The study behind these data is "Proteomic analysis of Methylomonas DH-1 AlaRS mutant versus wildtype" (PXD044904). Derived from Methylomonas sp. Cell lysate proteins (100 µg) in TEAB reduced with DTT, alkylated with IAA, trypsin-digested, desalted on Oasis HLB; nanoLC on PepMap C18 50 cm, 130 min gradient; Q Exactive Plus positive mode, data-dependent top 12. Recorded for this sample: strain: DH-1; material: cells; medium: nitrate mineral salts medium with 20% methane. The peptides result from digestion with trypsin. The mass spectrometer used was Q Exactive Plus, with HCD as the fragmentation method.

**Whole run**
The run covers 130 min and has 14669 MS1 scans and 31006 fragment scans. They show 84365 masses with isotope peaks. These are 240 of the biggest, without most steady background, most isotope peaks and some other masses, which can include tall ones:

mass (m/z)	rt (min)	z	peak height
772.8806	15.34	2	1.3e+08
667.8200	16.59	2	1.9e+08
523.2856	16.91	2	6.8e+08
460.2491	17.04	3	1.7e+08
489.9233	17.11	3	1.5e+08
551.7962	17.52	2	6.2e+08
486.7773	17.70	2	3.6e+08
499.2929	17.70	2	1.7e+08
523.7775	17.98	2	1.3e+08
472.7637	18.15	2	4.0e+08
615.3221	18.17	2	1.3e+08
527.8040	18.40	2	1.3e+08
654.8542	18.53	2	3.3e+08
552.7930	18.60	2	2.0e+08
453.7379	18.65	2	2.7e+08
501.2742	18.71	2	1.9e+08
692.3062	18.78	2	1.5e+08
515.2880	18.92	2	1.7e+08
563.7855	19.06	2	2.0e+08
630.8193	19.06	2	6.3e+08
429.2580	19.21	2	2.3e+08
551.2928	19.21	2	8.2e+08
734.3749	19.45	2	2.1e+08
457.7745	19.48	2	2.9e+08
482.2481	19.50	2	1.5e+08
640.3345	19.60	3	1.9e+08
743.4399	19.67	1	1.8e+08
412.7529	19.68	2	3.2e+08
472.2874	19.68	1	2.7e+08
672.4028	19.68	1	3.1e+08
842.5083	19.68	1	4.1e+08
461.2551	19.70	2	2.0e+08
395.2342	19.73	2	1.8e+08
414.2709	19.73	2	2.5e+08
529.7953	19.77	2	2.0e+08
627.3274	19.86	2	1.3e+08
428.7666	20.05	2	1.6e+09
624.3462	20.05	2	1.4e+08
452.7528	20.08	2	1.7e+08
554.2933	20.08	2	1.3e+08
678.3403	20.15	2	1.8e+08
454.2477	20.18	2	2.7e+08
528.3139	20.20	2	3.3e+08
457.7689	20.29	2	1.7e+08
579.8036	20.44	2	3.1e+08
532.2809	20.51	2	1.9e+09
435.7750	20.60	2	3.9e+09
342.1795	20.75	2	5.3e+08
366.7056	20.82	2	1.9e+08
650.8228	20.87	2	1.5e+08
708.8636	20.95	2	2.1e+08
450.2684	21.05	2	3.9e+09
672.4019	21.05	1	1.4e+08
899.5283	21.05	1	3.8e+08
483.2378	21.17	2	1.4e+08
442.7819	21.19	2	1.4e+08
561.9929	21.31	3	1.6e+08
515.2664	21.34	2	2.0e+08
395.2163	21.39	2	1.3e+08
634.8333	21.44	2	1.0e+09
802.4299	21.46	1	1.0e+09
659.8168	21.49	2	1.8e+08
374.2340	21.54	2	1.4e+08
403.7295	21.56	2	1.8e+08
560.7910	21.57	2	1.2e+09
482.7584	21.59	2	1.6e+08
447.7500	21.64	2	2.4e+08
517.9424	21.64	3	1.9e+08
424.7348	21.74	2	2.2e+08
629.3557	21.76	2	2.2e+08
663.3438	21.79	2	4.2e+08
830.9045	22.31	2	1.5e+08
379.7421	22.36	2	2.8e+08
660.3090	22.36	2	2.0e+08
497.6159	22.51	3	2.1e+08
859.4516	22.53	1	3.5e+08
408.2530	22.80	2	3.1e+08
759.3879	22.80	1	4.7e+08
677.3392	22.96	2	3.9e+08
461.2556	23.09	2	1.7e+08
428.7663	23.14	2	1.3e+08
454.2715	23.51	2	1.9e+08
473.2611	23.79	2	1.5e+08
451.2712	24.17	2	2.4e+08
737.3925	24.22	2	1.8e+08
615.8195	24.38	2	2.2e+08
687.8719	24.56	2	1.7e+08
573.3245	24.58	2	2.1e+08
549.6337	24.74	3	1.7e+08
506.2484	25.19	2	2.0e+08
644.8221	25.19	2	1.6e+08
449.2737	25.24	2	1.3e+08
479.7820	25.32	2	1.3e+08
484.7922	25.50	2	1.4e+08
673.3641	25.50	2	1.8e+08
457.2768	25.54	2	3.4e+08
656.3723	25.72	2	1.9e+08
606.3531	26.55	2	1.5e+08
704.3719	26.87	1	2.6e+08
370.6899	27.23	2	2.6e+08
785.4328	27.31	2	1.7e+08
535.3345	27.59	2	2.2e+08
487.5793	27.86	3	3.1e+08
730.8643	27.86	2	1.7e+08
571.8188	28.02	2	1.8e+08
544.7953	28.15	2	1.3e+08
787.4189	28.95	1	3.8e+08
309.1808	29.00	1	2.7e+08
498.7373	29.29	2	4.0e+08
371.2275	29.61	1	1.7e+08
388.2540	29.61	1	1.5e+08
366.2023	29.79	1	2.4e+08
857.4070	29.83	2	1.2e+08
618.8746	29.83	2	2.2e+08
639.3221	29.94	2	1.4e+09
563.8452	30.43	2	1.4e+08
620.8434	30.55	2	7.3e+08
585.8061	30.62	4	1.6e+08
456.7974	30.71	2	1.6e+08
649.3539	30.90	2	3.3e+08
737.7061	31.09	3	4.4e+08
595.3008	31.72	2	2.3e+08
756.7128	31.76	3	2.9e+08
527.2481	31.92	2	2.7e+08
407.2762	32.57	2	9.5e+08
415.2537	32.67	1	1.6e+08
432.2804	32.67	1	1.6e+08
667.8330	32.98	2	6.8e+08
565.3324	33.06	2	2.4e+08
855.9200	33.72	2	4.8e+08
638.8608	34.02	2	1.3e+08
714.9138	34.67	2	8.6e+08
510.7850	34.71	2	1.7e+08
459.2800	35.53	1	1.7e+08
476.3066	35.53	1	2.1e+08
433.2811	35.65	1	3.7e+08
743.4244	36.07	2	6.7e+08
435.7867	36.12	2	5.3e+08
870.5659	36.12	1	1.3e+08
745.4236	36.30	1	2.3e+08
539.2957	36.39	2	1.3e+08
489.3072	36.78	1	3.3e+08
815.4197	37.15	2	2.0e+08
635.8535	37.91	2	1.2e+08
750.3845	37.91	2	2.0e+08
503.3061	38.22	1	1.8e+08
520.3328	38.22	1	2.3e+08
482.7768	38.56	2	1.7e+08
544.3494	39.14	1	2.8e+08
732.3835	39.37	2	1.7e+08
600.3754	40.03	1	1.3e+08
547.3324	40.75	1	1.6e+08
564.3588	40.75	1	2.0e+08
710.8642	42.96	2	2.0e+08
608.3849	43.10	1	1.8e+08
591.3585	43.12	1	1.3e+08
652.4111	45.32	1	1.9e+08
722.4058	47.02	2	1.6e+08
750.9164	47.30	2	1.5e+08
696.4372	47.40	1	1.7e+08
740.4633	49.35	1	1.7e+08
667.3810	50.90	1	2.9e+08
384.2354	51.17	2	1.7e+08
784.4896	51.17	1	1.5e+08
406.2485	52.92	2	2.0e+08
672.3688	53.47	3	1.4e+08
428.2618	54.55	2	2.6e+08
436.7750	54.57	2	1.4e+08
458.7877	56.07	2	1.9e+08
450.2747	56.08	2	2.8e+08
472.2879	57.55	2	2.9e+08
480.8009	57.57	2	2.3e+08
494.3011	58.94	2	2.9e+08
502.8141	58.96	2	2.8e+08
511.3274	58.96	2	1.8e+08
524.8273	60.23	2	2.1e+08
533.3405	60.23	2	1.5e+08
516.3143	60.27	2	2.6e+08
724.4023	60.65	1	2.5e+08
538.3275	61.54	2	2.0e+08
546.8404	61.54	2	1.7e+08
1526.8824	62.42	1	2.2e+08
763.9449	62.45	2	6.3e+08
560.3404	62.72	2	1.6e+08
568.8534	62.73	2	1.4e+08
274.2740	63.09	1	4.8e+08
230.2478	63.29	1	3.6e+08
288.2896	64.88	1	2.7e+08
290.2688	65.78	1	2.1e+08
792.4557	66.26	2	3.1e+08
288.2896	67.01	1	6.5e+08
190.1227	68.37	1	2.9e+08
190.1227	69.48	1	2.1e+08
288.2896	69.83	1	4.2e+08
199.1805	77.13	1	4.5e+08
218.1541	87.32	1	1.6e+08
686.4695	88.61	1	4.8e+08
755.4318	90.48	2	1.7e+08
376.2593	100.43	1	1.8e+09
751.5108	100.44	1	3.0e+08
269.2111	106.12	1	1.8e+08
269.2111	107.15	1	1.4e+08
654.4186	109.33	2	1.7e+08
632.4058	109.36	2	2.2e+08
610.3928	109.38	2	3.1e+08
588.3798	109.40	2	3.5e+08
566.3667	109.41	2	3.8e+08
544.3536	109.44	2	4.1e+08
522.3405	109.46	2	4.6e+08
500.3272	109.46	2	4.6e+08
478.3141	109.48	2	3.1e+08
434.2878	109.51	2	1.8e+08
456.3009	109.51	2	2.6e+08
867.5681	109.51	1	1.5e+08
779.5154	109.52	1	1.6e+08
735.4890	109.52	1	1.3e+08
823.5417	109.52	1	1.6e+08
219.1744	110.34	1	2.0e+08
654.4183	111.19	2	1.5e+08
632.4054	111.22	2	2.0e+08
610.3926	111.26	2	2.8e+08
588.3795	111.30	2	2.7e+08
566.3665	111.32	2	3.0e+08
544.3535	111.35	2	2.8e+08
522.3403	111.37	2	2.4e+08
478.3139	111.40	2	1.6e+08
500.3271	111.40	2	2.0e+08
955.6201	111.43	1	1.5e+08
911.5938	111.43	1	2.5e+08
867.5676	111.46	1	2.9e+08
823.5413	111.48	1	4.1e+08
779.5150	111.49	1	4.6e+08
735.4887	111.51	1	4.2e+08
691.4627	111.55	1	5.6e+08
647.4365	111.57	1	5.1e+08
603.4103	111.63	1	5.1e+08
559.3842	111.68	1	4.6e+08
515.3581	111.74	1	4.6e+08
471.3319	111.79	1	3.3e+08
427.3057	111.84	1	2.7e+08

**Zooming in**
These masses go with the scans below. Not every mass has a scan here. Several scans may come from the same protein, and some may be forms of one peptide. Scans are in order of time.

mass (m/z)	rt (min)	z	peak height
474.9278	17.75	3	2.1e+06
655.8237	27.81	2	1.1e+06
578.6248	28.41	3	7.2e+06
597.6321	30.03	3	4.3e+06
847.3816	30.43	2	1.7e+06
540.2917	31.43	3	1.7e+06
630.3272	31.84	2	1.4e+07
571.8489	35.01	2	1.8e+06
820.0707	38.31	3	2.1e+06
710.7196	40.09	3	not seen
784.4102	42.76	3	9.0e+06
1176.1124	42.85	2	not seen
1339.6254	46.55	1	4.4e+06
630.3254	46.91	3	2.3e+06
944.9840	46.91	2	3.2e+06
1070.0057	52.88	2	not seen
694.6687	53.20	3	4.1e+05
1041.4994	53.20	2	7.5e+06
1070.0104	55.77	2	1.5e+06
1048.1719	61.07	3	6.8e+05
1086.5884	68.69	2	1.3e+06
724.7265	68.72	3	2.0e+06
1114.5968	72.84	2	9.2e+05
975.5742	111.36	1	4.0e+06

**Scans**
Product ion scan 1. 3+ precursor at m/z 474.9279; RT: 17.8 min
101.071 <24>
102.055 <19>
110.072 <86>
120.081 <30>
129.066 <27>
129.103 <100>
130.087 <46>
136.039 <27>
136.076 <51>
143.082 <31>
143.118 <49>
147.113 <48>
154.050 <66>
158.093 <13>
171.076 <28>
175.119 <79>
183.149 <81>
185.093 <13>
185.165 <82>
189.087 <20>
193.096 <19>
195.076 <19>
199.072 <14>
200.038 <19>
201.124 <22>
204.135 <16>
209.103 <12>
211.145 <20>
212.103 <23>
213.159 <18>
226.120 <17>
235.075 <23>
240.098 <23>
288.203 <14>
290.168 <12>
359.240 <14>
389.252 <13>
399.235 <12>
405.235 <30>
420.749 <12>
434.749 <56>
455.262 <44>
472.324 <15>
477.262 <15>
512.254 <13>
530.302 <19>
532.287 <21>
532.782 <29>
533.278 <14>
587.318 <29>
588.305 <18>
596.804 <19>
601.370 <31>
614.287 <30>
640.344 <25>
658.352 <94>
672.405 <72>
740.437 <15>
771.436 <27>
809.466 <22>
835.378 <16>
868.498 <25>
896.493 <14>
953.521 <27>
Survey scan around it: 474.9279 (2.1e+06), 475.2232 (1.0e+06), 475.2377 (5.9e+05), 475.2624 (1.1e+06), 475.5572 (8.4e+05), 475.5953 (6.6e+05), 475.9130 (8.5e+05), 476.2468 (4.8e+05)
Ion assignments: 101.071 [imm Q], 102.055 [imm E], 110.072 [imm H], 158.093 [y1-NH3], 175.119 [y1], 185.165 [a2], 213.159 [b2], 359.240 [y3], 405.235 [y7²⁺], 472.324 [y4], 477.262 [y9²⁺], 532.287 [y10-H2O²⁺], 596.804 [y11-H2O²⁺], 601.370 [y5], 672.405 [y6], 809.466 [y7], 896.493 [y8], 953.521 [y9]
Best hit: IVEQGSHAELLAR
How sure: very high, 99%
Alternative assignments: none in contention
Protein: Lipid ABC transporter permease/ATP-binding protein (A1356_20605, A0AA91D8C7, Methylomonas koyamae)

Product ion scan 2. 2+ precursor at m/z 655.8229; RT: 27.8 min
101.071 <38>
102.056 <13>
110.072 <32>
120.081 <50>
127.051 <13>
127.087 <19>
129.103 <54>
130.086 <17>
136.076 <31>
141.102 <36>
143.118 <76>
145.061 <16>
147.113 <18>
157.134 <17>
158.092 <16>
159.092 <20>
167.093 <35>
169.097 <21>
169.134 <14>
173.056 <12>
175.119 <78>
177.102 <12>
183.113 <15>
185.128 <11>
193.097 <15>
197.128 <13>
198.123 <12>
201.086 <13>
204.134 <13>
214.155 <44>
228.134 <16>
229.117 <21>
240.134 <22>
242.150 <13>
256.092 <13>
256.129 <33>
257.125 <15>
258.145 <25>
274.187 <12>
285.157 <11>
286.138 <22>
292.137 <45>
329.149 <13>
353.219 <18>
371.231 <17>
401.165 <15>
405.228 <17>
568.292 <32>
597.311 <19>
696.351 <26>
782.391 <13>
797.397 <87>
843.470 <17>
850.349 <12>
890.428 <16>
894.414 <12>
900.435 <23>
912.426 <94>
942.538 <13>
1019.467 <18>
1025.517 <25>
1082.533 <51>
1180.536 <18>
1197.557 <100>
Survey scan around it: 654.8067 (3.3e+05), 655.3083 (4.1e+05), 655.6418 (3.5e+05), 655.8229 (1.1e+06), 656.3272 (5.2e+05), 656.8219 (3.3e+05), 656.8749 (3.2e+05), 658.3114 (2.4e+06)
Ion assignments: 101.071 [imm Q], 136.076 [imm Y], 145.061 [N[+0.9840]G-CO internal], 158.092 [y1-NH3], 173.056 [N[+0.9840]G internal], 175.119 [y1], 229.117 [b2], 258.145 [a3], 274.187 [y2], 286.138 [b3], 401.165 [N[+0.9840]GLD internal], 405.228 [y3], 568.292 [y4], 696.351 [y5], 797.397 [y6], 894.414 [y7-H2O], 912.426 [y7], 1025.517 [y8], 1082.533 [y9], 1180.536 [y10-NH3], 1197.557 [y10]
Best hit: IN[+0.9840]GLDTQYMVR
How sure: very high, 99%
Alternative assignments: none in contention
Protein: Malyl-CoA lyase (A1507_18270, A0A177N6S9, Methylomonas koyamae)

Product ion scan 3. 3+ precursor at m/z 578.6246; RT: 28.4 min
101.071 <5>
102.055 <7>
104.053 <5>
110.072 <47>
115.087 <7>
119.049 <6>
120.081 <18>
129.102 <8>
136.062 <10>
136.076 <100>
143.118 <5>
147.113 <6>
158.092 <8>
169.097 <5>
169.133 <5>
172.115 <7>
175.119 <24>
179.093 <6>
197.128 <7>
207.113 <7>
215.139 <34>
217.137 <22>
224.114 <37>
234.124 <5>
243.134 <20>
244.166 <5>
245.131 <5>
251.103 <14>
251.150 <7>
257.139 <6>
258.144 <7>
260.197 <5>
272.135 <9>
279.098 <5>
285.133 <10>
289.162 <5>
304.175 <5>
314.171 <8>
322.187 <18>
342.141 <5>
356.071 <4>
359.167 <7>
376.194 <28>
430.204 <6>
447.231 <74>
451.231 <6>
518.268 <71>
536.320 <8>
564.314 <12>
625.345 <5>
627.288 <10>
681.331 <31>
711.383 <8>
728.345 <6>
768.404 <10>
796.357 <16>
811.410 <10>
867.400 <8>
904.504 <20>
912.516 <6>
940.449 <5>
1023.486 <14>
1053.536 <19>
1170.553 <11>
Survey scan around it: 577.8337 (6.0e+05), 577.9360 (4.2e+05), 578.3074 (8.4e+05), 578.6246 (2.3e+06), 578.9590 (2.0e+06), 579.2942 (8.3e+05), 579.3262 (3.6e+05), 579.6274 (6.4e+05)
Ion assignments: 102.055 [imm E], 110.072 [imm H], 120.081 [imm F], 136.076 [imm Y], 158.092 [y1-NH3], 175.119 [y1], 215.139 [a2], 243.134 [b2], 251.103 [DY-CO internal], 251.150 [LH internal], 257.139 [HF-CO internal], 272.135 [y2-NH3], 279.098 [DY internal], 285.133 [HF internal], 289.162 [y2], 314.171 [b3], 322.187 [ALH internal], 359.167 [y3-NH3], 376.194 [y3], 430.204 [y4-NH3], 447.231 [y4], 451.231 [EALH internal], 518.268 [y5], 536.320 [a5], 564.314 [b5], 681.331 [y6], 711.383 [b6], 768.404 [b7], 796.357 [y7], 867.400 [y8], 1023.486 [y10], 1053.536 [b10], 1170.553 [y11]
Best hit: LEALHFGVADYAASNR
How sure: very high, 99%
Alternative assignments: none in contention
Protein: Malyl-CoA lyase (A1507_18270, A0A177N6S9, Methylomonas koyamae)

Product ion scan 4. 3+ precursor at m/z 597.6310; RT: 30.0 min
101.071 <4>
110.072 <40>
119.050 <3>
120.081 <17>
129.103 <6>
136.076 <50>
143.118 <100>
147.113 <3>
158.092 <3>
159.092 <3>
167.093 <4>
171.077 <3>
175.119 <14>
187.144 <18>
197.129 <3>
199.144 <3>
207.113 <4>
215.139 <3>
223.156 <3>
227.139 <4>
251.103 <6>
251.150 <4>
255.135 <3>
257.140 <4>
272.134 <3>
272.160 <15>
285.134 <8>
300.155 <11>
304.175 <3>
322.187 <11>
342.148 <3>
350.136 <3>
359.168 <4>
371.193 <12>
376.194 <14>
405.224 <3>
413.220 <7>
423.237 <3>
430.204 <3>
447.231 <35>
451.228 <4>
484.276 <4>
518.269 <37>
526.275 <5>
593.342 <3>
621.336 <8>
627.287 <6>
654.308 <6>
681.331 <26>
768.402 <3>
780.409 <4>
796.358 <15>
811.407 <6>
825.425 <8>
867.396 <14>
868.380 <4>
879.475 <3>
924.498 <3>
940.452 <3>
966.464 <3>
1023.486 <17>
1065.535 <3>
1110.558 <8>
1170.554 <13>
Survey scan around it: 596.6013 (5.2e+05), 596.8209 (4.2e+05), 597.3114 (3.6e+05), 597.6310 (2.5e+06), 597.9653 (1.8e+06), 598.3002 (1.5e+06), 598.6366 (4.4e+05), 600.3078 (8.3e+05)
Against scan 3, this peptide measures about 57.02 Da heavier. Shared peaks include scan 3's y3, y4, y5, y6, y7, y8, y10 and y11. Shifted by that mass: that scan's b2 to 300.155, b3 to 371.193, b5 to 621.336, b6 to 768.402, b7 to 825.425.
Ion assignments: 110.072 [imm H], 120.081 [imm F], 136.076 [imm Y], 143.118 [a1], 158.092 [y1-NH3], 175.119 [y1], 223.156 [LH-CO internal], 251.150 [LH internal], 257.140 [HF-CO internal], 272.134 [y2-NH3], 272.160 [a2], 285.134 [HF internal], 300.155 [b2], 322.187 [ALH internal], 350.136 [ADY internal], 359.168 [y3-NH3], 371.193 [b3], 376.194 [y3], 413.220 [b7²⁺], 430.204 [y4-NH3], 447.231 [y4], 451.228 [EALH internal], 484.276 [b4], 518.269 [y5], 593.342 [a5], 621.336 [b5], 654.308 [y12²⁺], 681.331 [y6], 768.402 [b6], 796.358 [y7], 825.425 [b7], 867.396 [y8], 924.498 [b8], 966.464 [y9], 1023.486 [y10], 1110.558 [b10], 1170.554 [y11]
Best hit: [+57.0215]-LEALHFGVADYAASNR
How sure: moderate, 75%
Alternative assignments: another sequence or form (very low, 25%)
Protein: Malyl-CoA lyase (A1507_18270, A0A177N6S9, Methylomonas koyamae), if the peptide is right

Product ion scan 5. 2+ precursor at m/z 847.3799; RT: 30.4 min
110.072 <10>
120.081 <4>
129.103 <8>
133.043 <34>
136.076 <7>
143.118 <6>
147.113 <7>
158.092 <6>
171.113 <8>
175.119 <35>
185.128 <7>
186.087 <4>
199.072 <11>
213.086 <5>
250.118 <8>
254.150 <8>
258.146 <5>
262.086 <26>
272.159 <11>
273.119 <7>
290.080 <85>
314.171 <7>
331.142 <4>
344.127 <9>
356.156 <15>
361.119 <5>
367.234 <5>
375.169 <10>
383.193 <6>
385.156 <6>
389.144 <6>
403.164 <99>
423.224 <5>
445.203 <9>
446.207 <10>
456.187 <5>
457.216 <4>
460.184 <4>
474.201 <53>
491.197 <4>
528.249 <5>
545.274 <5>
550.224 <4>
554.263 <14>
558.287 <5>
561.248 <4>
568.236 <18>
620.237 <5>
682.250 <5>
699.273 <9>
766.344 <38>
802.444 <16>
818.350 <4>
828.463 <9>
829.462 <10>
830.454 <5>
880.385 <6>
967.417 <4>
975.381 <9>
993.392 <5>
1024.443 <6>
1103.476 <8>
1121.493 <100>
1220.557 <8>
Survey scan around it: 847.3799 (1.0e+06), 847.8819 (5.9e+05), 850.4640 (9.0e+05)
Ion assignments: 120.081 [imm F], 129.103 [y1-H2O], 133.043 [a1], 143.118 [AV-CO internal], 147.113 [y1], 171.113 [AV internal], 185.128 [LA internal], 213.086 [PD internal], 254.150 [VPG internal], 258.146 [y2-H2O], 262.086 [a2], 290.080 [b2], 314.171 [ELA internal], 344.127 [PDM internal], 356.156 [PGSN internal], 375.169 [a3], 385.156 [b3-H2O], 403.164 [b3], 423.224 [y3], 446.207 [a4], 456.187 [b4-H2O], 474.201 [b4], 491.197 [PDMF internal], 554.263 [y4], 561.248 [y10²⁺], 568.236 [PGSNPD internal], 620.237 [PDMFE internal], 766.344 [y6], 880.385 [y7], 967.417 [y8], 1024.443 [y9], 1103.476 [y10-H2O], 1121.493 [y10], 1220.557 [y11]
Best hit: C[+57.0215]ELAVPGSNPDMFEK
How sure: very high, 99%
Alternative assignments: none in contention
Protein: Malyl-CoA lyase (A1507_18270, A0A177N6S9, Methylomonas koyamae)

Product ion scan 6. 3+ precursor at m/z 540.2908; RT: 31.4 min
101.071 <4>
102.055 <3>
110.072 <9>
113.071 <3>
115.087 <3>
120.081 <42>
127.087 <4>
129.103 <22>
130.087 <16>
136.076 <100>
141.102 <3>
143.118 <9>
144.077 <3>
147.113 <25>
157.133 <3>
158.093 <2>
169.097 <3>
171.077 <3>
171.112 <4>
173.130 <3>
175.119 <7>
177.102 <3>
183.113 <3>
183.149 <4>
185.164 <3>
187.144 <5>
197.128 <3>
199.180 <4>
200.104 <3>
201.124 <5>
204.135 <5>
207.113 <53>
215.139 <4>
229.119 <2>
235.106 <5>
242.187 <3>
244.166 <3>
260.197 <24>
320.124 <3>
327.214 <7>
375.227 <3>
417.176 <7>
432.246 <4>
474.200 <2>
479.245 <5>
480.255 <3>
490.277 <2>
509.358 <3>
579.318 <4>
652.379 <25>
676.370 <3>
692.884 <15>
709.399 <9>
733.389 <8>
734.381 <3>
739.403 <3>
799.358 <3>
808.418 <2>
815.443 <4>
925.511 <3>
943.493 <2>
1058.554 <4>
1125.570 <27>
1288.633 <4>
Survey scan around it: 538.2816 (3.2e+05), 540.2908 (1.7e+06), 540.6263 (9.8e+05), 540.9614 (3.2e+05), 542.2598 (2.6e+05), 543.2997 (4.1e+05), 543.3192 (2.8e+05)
Ion assignments: 120.081 [imm F], 129.103 [y1-H2O], 130.087 [y1-NH3], 136.076 [imm Y], 143.118 [GL-CO internal], 147.113 [y1], 171.112 [GL internal], 201.124 [ID-CO internal], 207.113 [a2], 229.119 [ID internal], 235.106 [b2], 242.187 [y2-H2O], 260.197 [y2], 320.124 [FGD internal], 327.214 [GLR internal], 375.227 [y3], 417.176 [DGPF internal], 432.246 [y4], 490.277 [YGLR internal], 579.318 [y5], 676.370 [y6], 692.884 [y13²⁺], 733.389 [y7], 943.493 [b9], 1058.554 [y10]
Best hit: AYGLRPIDGPFGDIK
How sure: very high, 99%
Alternative assignments: none in contention
Protein: Malyl-CoA lyase (A1507_18270, A0A177N6S9, Methylomonas koyamae)

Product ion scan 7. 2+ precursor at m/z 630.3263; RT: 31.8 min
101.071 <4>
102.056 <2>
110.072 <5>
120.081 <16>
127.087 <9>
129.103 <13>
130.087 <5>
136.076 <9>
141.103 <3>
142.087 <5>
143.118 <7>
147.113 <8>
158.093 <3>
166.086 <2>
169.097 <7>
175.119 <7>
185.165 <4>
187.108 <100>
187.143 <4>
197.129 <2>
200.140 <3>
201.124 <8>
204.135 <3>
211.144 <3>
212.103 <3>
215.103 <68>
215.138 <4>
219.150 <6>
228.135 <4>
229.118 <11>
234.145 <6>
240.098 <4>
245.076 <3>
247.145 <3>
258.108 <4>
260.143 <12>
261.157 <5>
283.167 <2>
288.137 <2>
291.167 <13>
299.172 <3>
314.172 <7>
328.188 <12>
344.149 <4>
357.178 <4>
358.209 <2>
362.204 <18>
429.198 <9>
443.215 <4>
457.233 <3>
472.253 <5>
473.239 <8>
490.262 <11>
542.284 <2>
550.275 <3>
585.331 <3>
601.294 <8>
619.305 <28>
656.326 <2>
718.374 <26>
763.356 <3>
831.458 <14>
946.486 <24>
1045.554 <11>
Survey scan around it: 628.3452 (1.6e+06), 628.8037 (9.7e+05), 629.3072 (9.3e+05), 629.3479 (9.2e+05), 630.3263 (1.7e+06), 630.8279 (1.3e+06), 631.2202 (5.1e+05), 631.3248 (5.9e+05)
Ion assignments: 101.071 [imm Q], 102.056 [imm E], 129.103 [y1-H2O], 130.087 [y1-NH3], 147.113 [y1], 187.108 [a2], 201.124 [DL-CO internal], 215.103 [b2], 229.118 [DL internal], 234.145 [y2], 240.098 [EQ-H2O internal], 258.108 [EQ internal], 291.167 [y3], 314.172 [b3], 328.188 [VDL internal], 357.178 [VEQ internal], 362.204 [y4], 429.198 [b4], 457.233 [DLVE internal], 472.253 [y5-H2O], 473.239 [y5-NH3], 490.262 [y5], 542.284 [b5], 601.294 [y6-H2O], 619.305 [y6], 718.374 [y7], 831.458 [y8], 946.486 [y9], 1045.554 [y10]
Best hit: DVVDLVEQAGSK
How sure: very high, 99%
Alternative assignments: none in contention
Protein: Malyl-CoA lyase (A1507_18270, A0A177N6S9, Methylomonas koyamae)

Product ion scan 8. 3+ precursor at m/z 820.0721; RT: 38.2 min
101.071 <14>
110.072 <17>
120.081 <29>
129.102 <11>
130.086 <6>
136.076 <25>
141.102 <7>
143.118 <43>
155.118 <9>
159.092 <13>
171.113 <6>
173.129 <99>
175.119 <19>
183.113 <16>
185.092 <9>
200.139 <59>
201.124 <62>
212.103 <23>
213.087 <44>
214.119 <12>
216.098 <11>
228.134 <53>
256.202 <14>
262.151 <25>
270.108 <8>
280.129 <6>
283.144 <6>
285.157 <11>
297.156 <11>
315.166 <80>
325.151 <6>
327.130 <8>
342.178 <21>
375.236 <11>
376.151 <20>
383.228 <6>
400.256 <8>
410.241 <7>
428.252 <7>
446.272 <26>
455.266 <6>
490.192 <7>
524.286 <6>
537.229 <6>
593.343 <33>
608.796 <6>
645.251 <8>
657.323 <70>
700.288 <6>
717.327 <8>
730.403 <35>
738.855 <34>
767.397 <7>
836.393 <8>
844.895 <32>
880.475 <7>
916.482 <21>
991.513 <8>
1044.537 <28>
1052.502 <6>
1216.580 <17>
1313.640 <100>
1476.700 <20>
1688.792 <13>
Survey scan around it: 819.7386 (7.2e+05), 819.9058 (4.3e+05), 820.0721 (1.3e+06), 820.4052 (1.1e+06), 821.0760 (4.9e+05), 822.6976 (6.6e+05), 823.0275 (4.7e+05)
Ion assignments: 101.071 [imm Q], 110.072 [imm H], 120.081 [imm F], 136.076 [imm Y], 143.118 [IG-CO internal], 159.092 [imm W], 171.113 [IG internal], 173.129 [a2], 175.119 [y1], 183.113 [b2-H2O], 185.092 [PD-CO internal], 200.139 [NI-CO internal], 201.124 [b2], 212.103 [NP internal], 213.087 [PD internal], 214.119 [VN internal], 228.134 [NI internal], 262.151 [y2], 270.108 [PGD internal], 285.157 [NIG internal], 297.156 [b3-H2O], 315.166 [b3], 327.130 [NPD internal], 342.178 [NIGG internal], 375.236 [y3], 376.151 [PDY internal], 400.256 [a4], 410.241 [b4-H2O], 428.252 [b4], 446.272 [y4], 490.192 [NPDY internal], 524.286 [b6-H2O], 593.343 [y5], 608.796 [y10²⁺], 645.251 [PDYPGD internal], 657.323 [y11²⁺], 730.403 [y6], 738.855 [y12²⁺], 844.895 [y14²⁺], 916.482 [y7], 1044.537 [y8], 1216.580 [y10], 1313.640 [y11], 1476.700 [y12], 1688.792 [y14]
Best hit: TVNIGGLNPDYPGDQWHFAISR isolated at M+1
How sure: very high, 99%
Alternative assignments: none in contention
Protein: Malyl-CoA lyase (A1507_18270, A0A177N6S9, Methylomonas koyamae)

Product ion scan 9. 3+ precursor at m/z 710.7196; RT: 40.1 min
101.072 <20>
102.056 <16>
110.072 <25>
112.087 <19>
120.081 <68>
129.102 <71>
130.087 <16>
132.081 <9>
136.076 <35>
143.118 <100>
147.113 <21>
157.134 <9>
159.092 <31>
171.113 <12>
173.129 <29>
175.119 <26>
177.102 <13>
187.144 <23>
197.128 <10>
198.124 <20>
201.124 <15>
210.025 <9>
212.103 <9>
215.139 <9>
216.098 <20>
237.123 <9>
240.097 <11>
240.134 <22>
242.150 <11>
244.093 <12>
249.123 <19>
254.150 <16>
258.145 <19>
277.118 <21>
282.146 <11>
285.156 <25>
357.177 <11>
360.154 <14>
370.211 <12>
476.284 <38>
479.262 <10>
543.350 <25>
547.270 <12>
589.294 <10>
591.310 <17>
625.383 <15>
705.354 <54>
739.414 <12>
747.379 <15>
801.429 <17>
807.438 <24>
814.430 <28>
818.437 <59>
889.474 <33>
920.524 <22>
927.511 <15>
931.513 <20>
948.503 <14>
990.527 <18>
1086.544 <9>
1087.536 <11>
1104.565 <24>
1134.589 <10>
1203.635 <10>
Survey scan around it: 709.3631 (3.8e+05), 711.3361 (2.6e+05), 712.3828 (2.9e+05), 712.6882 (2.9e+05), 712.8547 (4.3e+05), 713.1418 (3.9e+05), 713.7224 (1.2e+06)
Ion assignments: 102.056 [imm E], 112.087 [imm R-NH3], 175.119 [y1], 357.177 [INE internal], 476.284 [y4], 591.310 [y5], 705.354 [y6], 814.430 [b7], 818.437 [y7], 889.474 [y8], 927.511 [b8], 990.527 [y9], 1087.536 [y10-NH3], 1104.565 [y10], 1203.635 [y11]
Best hit: IKESINEIVNTALNDTLSR
How sure: very high, 99%
Alternative assignments: none in contention
Protein: Protein-export membrane protein SecF (secF, A0A177MUL1, Methylomonas methanica)

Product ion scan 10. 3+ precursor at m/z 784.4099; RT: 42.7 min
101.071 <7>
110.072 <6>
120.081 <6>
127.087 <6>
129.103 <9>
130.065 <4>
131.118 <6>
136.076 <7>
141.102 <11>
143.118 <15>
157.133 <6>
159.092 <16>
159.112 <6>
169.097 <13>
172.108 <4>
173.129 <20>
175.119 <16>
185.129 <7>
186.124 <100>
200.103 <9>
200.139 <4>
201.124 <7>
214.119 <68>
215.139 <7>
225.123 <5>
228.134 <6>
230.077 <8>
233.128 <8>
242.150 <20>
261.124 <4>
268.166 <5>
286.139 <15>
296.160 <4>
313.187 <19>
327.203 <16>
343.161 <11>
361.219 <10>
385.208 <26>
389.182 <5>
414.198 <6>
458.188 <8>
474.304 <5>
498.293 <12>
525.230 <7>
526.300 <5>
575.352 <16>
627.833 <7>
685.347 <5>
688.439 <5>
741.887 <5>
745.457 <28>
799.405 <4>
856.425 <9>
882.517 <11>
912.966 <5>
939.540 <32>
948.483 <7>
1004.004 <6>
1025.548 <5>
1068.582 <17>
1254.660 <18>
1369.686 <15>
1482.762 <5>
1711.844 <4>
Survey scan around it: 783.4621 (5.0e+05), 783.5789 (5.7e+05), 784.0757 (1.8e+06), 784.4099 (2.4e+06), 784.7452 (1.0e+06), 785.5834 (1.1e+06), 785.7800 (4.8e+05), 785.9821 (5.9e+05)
Ion assignments: 101.071 [imm Q], 110.072 [imm H], 157.133 [AI-CO internal], 159.092 [imm W], 172.108 [y3-H2O²⁺], 173.129 [LS-CO internal], 175.119 [y1], 185.129 [AI internal], 186.124 [a2], 200.103 [QA internal], 200.139 [IN-CO internal], 201.124 [LS internal], 214.119 [b2], 215.139 [IT internal], 228.134 [IN internal], 230.077 [ND internal], 242.150 [IQ internal], 313.187 [IQA internal], 327.203 [b3], 343.161 [IND internal], 361.219 [y3], 414.198 [AIND internal], 458.188 [NDLD internal], 474.304 [y4], 526.300 [b5], 575.352 [y5], 627.833 [y11²⁺], 685.347 [y12²⁺], 688.439 [y6], 741.887 [y13²⁺], 745.457 [y7], 799.405 [y14²⁺], 856.425 [y15²⁺], 882.517 [y8], 912.966 [y16²⁺], 939.540 [y9], 948.483 [y17²⁺], 1004.004 [y18-NH3²⁺], 1068.582 [y10], 1254.660 [y11], 1369.686 [y12], 1482.762 [y13], 1711.844 [y15]
Best hit: NVIQAINDLDWEGHGITLSVR isolated at M+1
How sure: very high, 99%
Alternative assignments: none in contention
Protein: Malyl-CoA lyase (A1507_18270, A0A177N6S9, Methylomonas koyamae)

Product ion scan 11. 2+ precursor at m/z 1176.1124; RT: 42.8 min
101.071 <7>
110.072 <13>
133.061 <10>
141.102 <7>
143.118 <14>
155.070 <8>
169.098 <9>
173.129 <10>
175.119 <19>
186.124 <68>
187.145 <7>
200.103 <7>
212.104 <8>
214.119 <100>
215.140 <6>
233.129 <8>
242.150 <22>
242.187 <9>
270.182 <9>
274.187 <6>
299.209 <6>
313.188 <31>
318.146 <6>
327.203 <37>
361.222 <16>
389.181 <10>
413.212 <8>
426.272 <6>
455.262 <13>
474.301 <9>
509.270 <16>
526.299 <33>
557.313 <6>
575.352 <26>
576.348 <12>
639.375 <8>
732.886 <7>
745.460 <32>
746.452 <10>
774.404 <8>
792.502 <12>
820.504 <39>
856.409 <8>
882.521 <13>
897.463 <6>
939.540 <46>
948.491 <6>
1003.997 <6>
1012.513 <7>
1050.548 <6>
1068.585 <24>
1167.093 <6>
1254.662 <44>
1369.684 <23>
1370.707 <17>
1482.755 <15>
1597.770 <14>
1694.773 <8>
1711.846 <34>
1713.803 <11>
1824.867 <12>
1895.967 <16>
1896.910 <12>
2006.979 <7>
Ion assignments: 101.071 [imm Q], 110.072 [imm H], 175.119 [y1], 186.124 [a2], 187.145 [IT-CO internal], 200.103 [QA internal], 214.119 [b2], 215.140 [IT internal], 242.150 [IQ internal], 274.187 [y2], 299.209 [a3], 313.188 [IQA internal], 327.203 [b3], 361.222 [y3], 426.272 [IQAI internal], 455.262 [b4], 474.301 [y4], 509.270 [b5-NH3], 526.299 [b5], 575.352 [y5], 639.375 [b6], 732.886 [y13-H2O²⁺], 745.460 [y7], 882.521 [y8], 939.540 [y9], 948.491 [y17²⁺], 1003.997 [y18-NH3²⁺], 1012.513 [y18²⁺], 1068.585 [y10], 1167.093 [precursor-NH3²⁺], 1254.662 [y11], 1369.684 [y12], 1482.755 [y13], 1711.846 [y15], 1895.967 [y17], 2006.979 [y18-NH3]
Best hit: NVIQAINDLDWEGHGITLSVR isolated at M+1
How sure: very high, 99%
Alternative assignments: none in contention
Protein: Malyl-CoA lyase (A1507_18270, A0A177N6S9, Methylomonas koyamae)

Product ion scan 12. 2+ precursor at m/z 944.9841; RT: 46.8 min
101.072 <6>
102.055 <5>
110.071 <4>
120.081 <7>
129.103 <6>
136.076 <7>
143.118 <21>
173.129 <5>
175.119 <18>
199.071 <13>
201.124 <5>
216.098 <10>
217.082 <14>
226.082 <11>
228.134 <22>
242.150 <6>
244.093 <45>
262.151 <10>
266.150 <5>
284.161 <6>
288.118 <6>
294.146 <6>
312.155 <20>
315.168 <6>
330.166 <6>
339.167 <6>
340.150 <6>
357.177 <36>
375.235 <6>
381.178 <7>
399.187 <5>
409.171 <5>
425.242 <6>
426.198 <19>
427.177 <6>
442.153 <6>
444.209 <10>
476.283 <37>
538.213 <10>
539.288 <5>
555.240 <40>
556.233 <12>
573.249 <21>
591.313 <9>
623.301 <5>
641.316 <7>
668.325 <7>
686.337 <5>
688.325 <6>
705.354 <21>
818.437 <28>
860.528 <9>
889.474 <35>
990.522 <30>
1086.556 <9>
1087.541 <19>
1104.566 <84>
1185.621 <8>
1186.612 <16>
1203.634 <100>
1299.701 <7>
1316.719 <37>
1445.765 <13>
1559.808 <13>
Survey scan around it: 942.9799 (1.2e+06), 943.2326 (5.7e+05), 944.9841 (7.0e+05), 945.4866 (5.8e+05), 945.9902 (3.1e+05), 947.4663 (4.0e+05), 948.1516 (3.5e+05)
Compared with scan 9, this peptide measures about 241.18 Da lighter. Recurring here: that scan's y4, y5, y6, y7, y8, y9, y10 and y11. Moved by the same mass: scan 9's b7 to 573.249 (b5 here), b8 to 686.337 (b6 here).
Ion assignments: 102.055 [a1], 173.129 [SI-CO internal], 175.119 [y1], 199.071 [b2-H2O], 201.124 [SI internal], 216.098 [NT internal], 217.082 [b2], 226.082 [NE-H2O internal], 228.134 [IN internal], 244.093 [NE internal], 262.151 [y2], 312.155 [b3-H2O], 315.168 [SIN internal], 330.166 [b3], 339.167 [INE-H2O internal], 357.177 [INE internal], 375.235 [y3], 426.198 [b4-H2O], 444.209 [b4], 476.283 [y4], 555.240 [b5-H2O], 573.249 [b5], 591.313 [y5], 668.325 [b6-H2O], 686.337 [b6], 688.325 [y6-NH3], 705.354 [y6], 818.437 [y7], 889.474 [y8], 990.522 [y9], 1086.556 [y10-H2O], 1087.541 [y10-NH3], 1104.566 [y10], 1185.621 [y11-H2O], 1186.612 [y11-NH3], 1203.634 [y11], 1299.701 [y12-NH3], 1316.719 [y12], 1445.765 [y13], 1559.808 [y14]
Best hit: ESINEIVNTALNDTLSR
How sure: very high, 99%
Alternative assignments: none in contention
Protein: Protein-export membrane protein SecF (secF, A0A177MUL1, Methylomonas methanica)

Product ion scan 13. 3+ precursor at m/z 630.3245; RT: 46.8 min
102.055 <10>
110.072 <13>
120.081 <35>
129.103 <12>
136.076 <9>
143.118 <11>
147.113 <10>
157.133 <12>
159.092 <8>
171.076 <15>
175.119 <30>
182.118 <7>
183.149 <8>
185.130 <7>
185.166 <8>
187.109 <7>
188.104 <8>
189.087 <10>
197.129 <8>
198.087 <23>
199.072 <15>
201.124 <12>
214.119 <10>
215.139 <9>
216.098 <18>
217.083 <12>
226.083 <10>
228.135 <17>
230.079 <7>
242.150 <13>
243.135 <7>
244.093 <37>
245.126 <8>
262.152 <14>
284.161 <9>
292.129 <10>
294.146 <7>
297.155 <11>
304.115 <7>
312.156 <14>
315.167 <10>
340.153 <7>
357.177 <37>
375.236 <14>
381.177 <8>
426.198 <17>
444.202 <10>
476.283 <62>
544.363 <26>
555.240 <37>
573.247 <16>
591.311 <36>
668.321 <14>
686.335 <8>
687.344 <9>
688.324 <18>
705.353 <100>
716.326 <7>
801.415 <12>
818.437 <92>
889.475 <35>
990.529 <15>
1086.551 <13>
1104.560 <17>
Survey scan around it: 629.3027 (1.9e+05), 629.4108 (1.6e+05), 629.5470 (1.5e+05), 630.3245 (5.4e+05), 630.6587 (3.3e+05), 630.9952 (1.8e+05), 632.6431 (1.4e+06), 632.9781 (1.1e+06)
Same neutral mass as scan 12, at another charge and at about the same time. The peaks in common include scan 12's y3, y4, y5, y6, y7, y8, y9 and y10.
Ion assignments: 102.055 [a1], 157.133 [AL-CO internal], 175.119 [y1], 185.130 [AL internal], 188.104 [NT-CO internal], 189.087 [a2], 197.129 [TL-H2O internal], 198.087 [NT-H2O internal], 199.072 [b2-H2O], 201.124 [SI internal], 214.119 [VN internal], 215.139 [TL internal], 216.098 [NT internal], 217.083 [b2], 226.083 [NE-H2O internal], 228.135 [IN internal], 230.079 [ND internal], 243.135 [EI internal], 244.093 [NE internal], 245.126 [y2-NH3], 262.152 [y2], 297.155 [SIN-H2O internal], 312.156 [b3-H2O], 315.167 [SIN internal], 357.177 [INE internal], 375.236 [y3], 426.198 [b4-H2O], 476.283 [y4], 555.240 [b5-H2O], 573.247 [b5], 591.311 [y5], 668.321 [b6-H2O], 686.335 [b6], 687.344 [y6-H2O], 688.324 [y6-NH3], 705.353 [y6], 801.415 [y7-NH3], 818.437 [y7], 889.475 [y8], 990.529 [y9], 1086.551 [y10-H2O], 1104.560 [y10]
Best hit: ESINEIVNTALNDTLSR
How sure: very high, 99%
Alternative assignments: none in contention
Protein: Protein-export membrane protein SecF (secF, A0A177MUL1, Methylomonas methanica)

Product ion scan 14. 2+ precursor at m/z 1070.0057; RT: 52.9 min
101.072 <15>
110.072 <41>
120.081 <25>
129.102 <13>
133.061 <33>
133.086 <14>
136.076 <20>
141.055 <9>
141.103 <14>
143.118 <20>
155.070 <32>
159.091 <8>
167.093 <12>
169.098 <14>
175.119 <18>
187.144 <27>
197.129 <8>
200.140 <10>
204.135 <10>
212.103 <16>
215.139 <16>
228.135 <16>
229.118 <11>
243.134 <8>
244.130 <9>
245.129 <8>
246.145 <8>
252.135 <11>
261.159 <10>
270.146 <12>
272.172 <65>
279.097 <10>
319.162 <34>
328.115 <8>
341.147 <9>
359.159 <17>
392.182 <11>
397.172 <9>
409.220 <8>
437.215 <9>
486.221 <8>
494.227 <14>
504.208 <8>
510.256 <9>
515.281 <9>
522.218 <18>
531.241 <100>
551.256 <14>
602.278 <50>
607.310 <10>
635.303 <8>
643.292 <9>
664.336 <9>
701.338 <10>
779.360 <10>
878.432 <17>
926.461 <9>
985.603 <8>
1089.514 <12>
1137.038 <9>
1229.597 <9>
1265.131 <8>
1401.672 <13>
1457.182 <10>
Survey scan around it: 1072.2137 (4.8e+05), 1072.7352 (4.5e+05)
Ion assignments: 120.081 [imm F], 129.102 [y1-H2O], 136.076 [imm Y], 244.130 [b3], 319.162 [y2], 341.147 [b4-H2O], 359.159 [b4], 392.182 [DYI internal], 494.227 [a5], 504.208 [b5-H2O], 522.218 [b5], 531.241 [y4], 602.278 [y5], 607.310 [a6], 635.303 [b6], 701.338 [y6]
Best hit: SGVDYIFLDLEDAVAPDD[+57.0215]K
How sure: very low, 35%
Alternative assignments: SGVDYIFLDLEDAVAPDDK[+57.0215] (very low, 5%); another sequence or form (low, 60%)
Protein: Malyl-CoA lyase (A1507_18270, A0A177N6S9, Methylomonas koyamae), if the peptide is right

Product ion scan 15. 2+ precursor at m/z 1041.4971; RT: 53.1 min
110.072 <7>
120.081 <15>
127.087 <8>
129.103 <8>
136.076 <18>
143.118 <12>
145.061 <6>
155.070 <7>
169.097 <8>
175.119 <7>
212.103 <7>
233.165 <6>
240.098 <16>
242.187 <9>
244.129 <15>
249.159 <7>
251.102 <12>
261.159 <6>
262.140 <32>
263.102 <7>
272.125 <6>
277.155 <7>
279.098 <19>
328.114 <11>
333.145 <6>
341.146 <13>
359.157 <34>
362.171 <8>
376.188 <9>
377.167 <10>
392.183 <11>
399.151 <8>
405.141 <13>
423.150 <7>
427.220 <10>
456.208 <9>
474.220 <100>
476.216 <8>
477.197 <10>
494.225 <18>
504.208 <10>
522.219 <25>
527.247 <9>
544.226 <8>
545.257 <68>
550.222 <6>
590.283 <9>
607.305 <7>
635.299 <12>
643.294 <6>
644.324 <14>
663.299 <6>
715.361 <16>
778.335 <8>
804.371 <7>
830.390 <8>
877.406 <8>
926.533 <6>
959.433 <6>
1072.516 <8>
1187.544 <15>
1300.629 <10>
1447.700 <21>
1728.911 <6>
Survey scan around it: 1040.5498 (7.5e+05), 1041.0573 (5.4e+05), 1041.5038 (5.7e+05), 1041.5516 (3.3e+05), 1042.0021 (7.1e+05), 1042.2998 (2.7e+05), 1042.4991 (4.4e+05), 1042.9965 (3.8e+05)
Ion assignments: 120.081 [imm F], 129.103 [y1-H2O], 136.076 [imm Y], 145.061 [b2], 169.097 [AP internal], 233.165 [IF-CO internal], 244.129 [b3], 249.159 [YI-CO internal], 251.102 [DY-CO internal], 261.159 [IF internal], 262.140 [y2], 272.125 [GVD internal], 277.155 [YI internal], 279.098 [DY internal], 328.114 [PDD internal], 341.146 [b4-H2O], 359.157 [b4], 376.188 [FLD internal], 377.167 [y3], 392.183 [DYI internal], 399.151 [APDD internal], 456.208 [y4-H2O], 474.220 [y4], 494.225 [a5], 504.208 [b5-H2O], 522.219 [b5], 527.247 [y5-H2O], 545.257 [y5], 607.305 [a6], 635.299 [b6], 644.324 [y6], 715.361 [y7], 830.390 [y8], 959.433 [y9], 1072.516 [y10], 1187.544 [y11], 1300.629 [y12], 1447.700 [y13]
Best hit: SGVDYIFLDLEDAVAPDDK
How sure: very high, 99%
Alternative assignments: none in contention
Protein: Malyl-CoA lyase (A1507_18270, A0A177N6S9, Methylomonas koyamae)

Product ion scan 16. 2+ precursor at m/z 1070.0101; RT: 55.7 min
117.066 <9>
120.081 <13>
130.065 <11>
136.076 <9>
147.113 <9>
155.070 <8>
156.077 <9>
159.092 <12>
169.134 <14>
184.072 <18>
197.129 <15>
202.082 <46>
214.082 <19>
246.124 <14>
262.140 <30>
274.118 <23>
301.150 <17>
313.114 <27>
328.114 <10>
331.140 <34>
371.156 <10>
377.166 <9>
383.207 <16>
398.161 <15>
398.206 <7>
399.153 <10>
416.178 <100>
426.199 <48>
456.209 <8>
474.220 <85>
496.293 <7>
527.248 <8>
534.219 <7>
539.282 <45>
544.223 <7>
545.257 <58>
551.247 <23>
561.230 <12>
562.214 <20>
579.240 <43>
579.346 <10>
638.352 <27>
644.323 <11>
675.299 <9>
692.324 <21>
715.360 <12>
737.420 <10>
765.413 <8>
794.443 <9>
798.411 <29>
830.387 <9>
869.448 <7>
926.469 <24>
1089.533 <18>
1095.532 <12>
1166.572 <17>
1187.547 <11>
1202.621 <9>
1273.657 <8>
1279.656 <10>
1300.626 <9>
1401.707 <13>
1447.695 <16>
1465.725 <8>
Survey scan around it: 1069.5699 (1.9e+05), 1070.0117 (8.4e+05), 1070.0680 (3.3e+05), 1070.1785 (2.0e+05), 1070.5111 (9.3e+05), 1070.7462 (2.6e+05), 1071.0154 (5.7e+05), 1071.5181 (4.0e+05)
Against scan 15, the neutral mass is about 57.03 Da heavier. The peaks in common include scan 15's y4, y5, y6, y7, y8, y11, y12 and y13. Moved by the same mass: that scan's b2 to 202.082, b3 to 301.150, b4 to 416.178, b5 to 579.240, b6 to 692.324.
Ion assignments: 117.066 [a1], 120.081 [imm F], 136.076 [imm Y], 147.113 [y1], 184.072 [b2-H2O], 202.082 [b2], 262.140 [y2], 301.150 [b3], 328.114 [PDD internal], 377.166 [y3], 399.153 [APDD internal], 416.178 [b4], 456.209 [y4-H2O], 474.220 [y4], 527.248 [y5-H2O], 545.257 [y5], 551.247 [a5], 561.230 [b5-H2O], 579.240 [b5], 644.323 [y6], 692.324 [b6], 715.360 [y7], 830.387 [y8], 1187.547 [y11], 1300.626 [y12], 1447.695 [y13]
Best hit: [+57.0215]-SGVDYIFLDLEDAVAPDDK
How sure: moderate, 70%
Alternative assignments: another sequence or form (very low, 30%)
Protein: Malyl-CoA lyase (A1507_18270, A0A177N6S9, Methylomonas koyamae), if the peptide is right

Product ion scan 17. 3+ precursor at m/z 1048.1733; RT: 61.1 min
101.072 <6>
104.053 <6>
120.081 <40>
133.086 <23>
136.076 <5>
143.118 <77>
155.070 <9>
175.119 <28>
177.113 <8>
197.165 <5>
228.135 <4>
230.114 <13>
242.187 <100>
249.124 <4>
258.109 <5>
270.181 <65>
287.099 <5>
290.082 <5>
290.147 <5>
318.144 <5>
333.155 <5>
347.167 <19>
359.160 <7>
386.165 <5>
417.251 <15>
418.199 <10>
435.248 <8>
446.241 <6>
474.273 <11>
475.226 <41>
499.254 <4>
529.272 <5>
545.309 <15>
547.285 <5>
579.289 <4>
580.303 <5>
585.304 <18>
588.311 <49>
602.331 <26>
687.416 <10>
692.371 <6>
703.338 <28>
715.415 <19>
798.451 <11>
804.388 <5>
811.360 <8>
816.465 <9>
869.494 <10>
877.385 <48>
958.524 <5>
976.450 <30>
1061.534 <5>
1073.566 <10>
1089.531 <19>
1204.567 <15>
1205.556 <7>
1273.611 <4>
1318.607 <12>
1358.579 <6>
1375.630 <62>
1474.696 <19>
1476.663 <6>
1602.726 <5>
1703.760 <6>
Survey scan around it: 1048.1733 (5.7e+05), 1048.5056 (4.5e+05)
Ion assignments: 101.072 [imm Q], 104.053 [imm M], 136.076 [imm Y], 175.119 [y1], 547.285 [y9²⁺], 585.304 [b6]
Best hit: [+43.0058]-TVNIGGLNPDYPGDQWHAAISRMTVAC[+57.0215]R
How sure: very low, 35%
Alternative assignments: another sequence or form (moderate, 65%)
Protein: a variant or close relative of Malyl-CoA lyase (A1507_18270, A0A177N6S9, Methylomonas koyamae), if the peptide is right

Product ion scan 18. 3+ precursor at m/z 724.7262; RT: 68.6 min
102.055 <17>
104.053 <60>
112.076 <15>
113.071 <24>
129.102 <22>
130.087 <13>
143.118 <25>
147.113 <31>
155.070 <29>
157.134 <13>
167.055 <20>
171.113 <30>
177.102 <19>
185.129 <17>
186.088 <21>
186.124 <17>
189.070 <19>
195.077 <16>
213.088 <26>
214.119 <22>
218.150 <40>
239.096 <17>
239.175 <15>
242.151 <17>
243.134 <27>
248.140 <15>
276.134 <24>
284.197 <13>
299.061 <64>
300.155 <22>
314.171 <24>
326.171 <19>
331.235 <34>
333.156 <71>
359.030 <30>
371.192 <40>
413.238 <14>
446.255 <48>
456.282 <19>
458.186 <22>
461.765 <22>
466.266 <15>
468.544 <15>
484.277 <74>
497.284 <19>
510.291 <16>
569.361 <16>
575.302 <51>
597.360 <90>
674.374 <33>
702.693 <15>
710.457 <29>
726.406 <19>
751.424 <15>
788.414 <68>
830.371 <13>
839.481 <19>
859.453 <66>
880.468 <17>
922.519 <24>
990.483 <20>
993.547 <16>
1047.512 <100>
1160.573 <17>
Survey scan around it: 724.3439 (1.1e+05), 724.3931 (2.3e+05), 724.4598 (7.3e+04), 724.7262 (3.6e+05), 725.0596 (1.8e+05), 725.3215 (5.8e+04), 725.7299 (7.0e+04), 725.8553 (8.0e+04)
Ion assignments: 102.055 [imm E], 104.053 [imm M], 129.102 [y1-H2O], 130.087 [y1-NH3], 143.118 [a2], 147.113 [y1], 157.134 [AL-CO internal], 171.113 [b2], 185.129 [AL internal], 186.088 [AN internal], 186.124 [NV-CO internal], 189.070 [GM internal], 214.119 [NV internal], 218.150 [y2], 242.151 [ALG internal], 243.134 [IE internal], 284.197 [b3], 300.155 [GIE internal], 314.171 [IEA internal], 331.235 [y3], 371.192 [GIEA internal], 413.238 [b4], 446.255 [y4], 456.282 [a5], 458.186 [NVED internal], 466.266 [b5-H2O], 484.277 [b5], 569.361 [a6], 575.302 [y5], 597.360 [b6], 674.374 [y6], 788.414 [y7], 839.481 [b8], 859.453 [y8], 922.519 [b9-H2O], 990.483 [y9], 993.547 [b10-H2O], 1047.512 [y10]
Best hit: IGIEALIETALGMANVEDIAK isolated at M+1
How sure: very high, 99%
Alternative assignments: none in contention
Protein: Malyl-CoA lyase (A1507_18270, A0A177N6S9, Methylomonas koyamae)

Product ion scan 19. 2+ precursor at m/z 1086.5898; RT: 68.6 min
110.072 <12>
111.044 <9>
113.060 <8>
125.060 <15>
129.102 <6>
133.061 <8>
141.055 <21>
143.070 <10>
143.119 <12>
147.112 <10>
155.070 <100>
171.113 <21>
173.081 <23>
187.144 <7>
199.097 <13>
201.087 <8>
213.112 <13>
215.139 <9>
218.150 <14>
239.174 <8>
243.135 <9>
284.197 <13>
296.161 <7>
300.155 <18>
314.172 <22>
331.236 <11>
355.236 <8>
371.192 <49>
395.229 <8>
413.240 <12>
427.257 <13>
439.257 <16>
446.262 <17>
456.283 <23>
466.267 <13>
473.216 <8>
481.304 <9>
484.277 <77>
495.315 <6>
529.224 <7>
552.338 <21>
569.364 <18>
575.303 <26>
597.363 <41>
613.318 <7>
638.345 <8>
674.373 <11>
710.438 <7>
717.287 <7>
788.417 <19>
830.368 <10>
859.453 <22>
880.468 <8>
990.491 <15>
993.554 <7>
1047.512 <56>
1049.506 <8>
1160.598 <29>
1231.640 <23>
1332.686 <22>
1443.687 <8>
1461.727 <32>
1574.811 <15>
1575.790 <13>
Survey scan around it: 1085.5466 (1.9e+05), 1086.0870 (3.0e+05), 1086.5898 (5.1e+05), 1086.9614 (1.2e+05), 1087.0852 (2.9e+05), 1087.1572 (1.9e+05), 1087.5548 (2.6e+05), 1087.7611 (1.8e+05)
Ion assignments: 129.102 [y1-H2O], 143.119 [a2], 147.112 [y1], 171.113 [b2], 201.087 [EA internal], 215.139 [IE-CO internal], 218.150 [y2], 243.135 [IE internal], 284.197 [b3], 296.161 [IEA-H2O internal], 300.155 [GIE internal], 314.172 [IEA internal], 331.236 [y3], 371.192 [GIEA internal], 395.229 [b4-H2O], 413.240 [b4], 427.257 [IEAL internal], 446.262 [y4], 456.283 [a5], 466.267 [b5-H2O], 484.277 [b5], 569.364 [a6], 575.303 [y5], 597.363 [b6], 674.373 [y6], 788.417 [y7], 859.453 [y8], 990.491 [y9], 993.554 [b10-H2O], 1047.512 [y10], 1160.598 [y11], 1231.640 [y12], 1332.686 [y13], 1461.727 [y14], 1574.811 [y15]
Best hit: IGIEALIETALGMANVEDIAK isolated at M+1
How sure: very high, 99%
Alternative assignments: none in contention
Protein: Malyl-CoA lyase (A1507_18270, A0A177N6S9, Methylomonas koyamae)

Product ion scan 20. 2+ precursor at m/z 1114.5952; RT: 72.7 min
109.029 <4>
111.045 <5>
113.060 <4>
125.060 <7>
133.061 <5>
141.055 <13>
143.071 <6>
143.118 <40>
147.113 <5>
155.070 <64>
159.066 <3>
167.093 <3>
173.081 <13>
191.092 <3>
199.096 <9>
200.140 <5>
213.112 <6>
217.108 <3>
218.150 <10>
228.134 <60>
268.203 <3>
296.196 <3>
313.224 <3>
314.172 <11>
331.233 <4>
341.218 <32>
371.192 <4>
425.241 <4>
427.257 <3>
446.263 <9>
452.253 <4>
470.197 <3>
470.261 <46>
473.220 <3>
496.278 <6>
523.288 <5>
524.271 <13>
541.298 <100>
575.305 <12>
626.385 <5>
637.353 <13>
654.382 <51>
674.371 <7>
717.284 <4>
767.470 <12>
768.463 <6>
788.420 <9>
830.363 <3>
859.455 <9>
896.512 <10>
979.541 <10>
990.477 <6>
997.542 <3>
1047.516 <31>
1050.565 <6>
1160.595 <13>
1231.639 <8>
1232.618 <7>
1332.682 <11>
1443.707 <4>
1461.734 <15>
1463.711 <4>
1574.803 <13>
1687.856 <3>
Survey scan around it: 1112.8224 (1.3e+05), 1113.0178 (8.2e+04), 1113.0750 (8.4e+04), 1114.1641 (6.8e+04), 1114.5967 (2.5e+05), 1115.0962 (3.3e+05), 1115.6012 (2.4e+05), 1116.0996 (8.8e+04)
Ion assignments: 143.118 [a1], 147.113 [y1], 200.140 [a2], 218.150 [y2], 228.134 [b2], 313.224 [a3], 314.172 [IEA internal], 331.233 [y3], 341.218 [b3], 371.192 [GIEA internal], 427.257 [IEAL internal], 446.263 [y4], 452.253 [b4-H2O], 470.261 [b4], 523.288 [b5-H2O], 541.298 [b5], 575.305 [y5], 626.385 [a6], 654.382 [b6], 674.371 [y6], 767.470 [b7], 788.420 [y7], 859.455 [y8], 896.512 [b8], 979.541 [b9-H2O], 997.542 [b9], 1047.516 [y10], 1160.595 [y11], 1231.639 [y12], 1332.682 [y13], 1443.707 [y14-H2O], 1461.734 [y14], 1574.803 [y15]
Best hit: [+57.0215]-IGIEALIETALGMANVEDIAK
How sure: moderate, 75%
Alternative assignments: another sequence or form (very low, 25%)
Protein: Malyl-CoA lyase (A1507_18270, A0A177N6S9, Methylomonas koyamae), if the peptide is right

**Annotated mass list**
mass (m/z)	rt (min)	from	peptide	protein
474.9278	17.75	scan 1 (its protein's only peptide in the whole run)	IVEQGSHAELLAR	Lipid ABC transporter permease/ATP-binding protein (A0AA91D8C7) (rests on one peptide)
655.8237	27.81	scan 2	IN[+0.9840]GLDTQYMVR	Malyl-CoA lyase (A0A177N6S9)
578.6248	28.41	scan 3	LEALHFGVADYAASNR	Malyl-CoA lyase (A0A177N6S9)
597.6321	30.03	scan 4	[+57.0215]-LEALHFGVADYAASNR (uncertain)	Malyl-CoA lyase (A0A177N6S9), if the peptide is right
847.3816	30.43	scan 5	C[+57.0215]ELAVPGSNPDMFEK	Malyl-CoA lyase (A0A177N6S9)
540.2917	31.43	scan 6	AYGLRPIDGPFGDIK	Malyl-CoA lyase (A0A177N6S9)
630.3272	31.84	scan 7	DVVDLVEQAGSK	Malyl-CoA lyase (A0A177N6S9)
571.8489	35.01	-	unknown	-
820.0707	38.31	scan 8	TVNIGGLNPDYPGDQWHFAISR isolated at M+1	Malyl-CoA lyase (A0A177N6S9)
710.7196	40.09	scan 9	IKESINEIVNTALNDTLSR	secF
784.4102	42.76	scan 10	NVIQAINDLDWEGHGITLSVR isolated at M+1	Malyl-CoA lyase (A0A177N6S9)
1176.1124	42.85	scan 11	NVIQAINDLDWEGHGITLSVR isolated at M+1	Malyl-CoA lyase (A0A177N6S9)
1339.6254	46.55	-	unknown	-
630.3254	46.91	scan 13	ESINEIVNTALNDTLSR	secF
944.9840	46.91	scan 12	ESINEIVNTALNDTLSR	secF
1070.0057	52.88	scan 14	SGVDYIFLDLEDAVAPDD[+57.0215]K (only a guess)	Malyl-CoA lyase (A0A177N6S9), if the peptide is right
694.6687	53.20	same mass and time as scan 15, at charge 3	SGVDYIFLDLEDAVAPDDK	Malyl-CoA lyase (A0A177N6S9)
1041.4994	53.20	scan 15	SGVDYIFLDLEDAVAPDDK	Malyl-CoA lyase (A0A177N6S9)
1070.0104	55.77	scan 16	[+57.0215]-SGVDYIFLDLEDAVAPDDK (uncertain)	Malyl-CoA lyase (A0A177N6S9), if the peptide is right
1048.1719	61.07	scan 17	[+43.0058]-TVNIGGLNPDYPGDQWHAAISRMTVAC[+57.0215]R (only a guess)	a variant or close relative of Malyl-CoA lyase (A0A177N6S9), if the peptide is right
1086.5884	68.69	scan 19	IGIEALIETALGMANVEDIAK isolated at M+1	Malyl-CoA lyase (A0A177N6S9)
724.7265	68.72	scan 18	IGIEALIETALGMANVEDIAK isolated at M+1	Malyl-CoA lyase (A0A177N6S9)
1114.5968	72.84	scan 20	[+57.0215]-IGIEALIETALGMANVEDIAK (uncertain)	Malyl-CoA lyase (A0A177N6S9), if the peptide is right
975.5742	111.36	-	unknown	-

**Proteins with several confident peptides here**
- Scans 2, 3, 5, 6, 7, 8, 10, 11, 15, 18 and 19: 9 peptides of Malyl-CoA lyase (A1507_18270, A0A177N6S9, Methylomonas koyamae). These scans cover residues 16-30, 34-52, 58-101, 136-156, 164-179, 182-203 and 210-224 of its 317 residues. Scans 4, 14, 16, 17 and 20 may belong here too.
- Scans 9, 12 and 13: 2 peptides of Protein-export membrane protein SecF (secF, A0A177MUL1, Methylomonas methanica). These scans cover residues 219-237 of its 309 residues.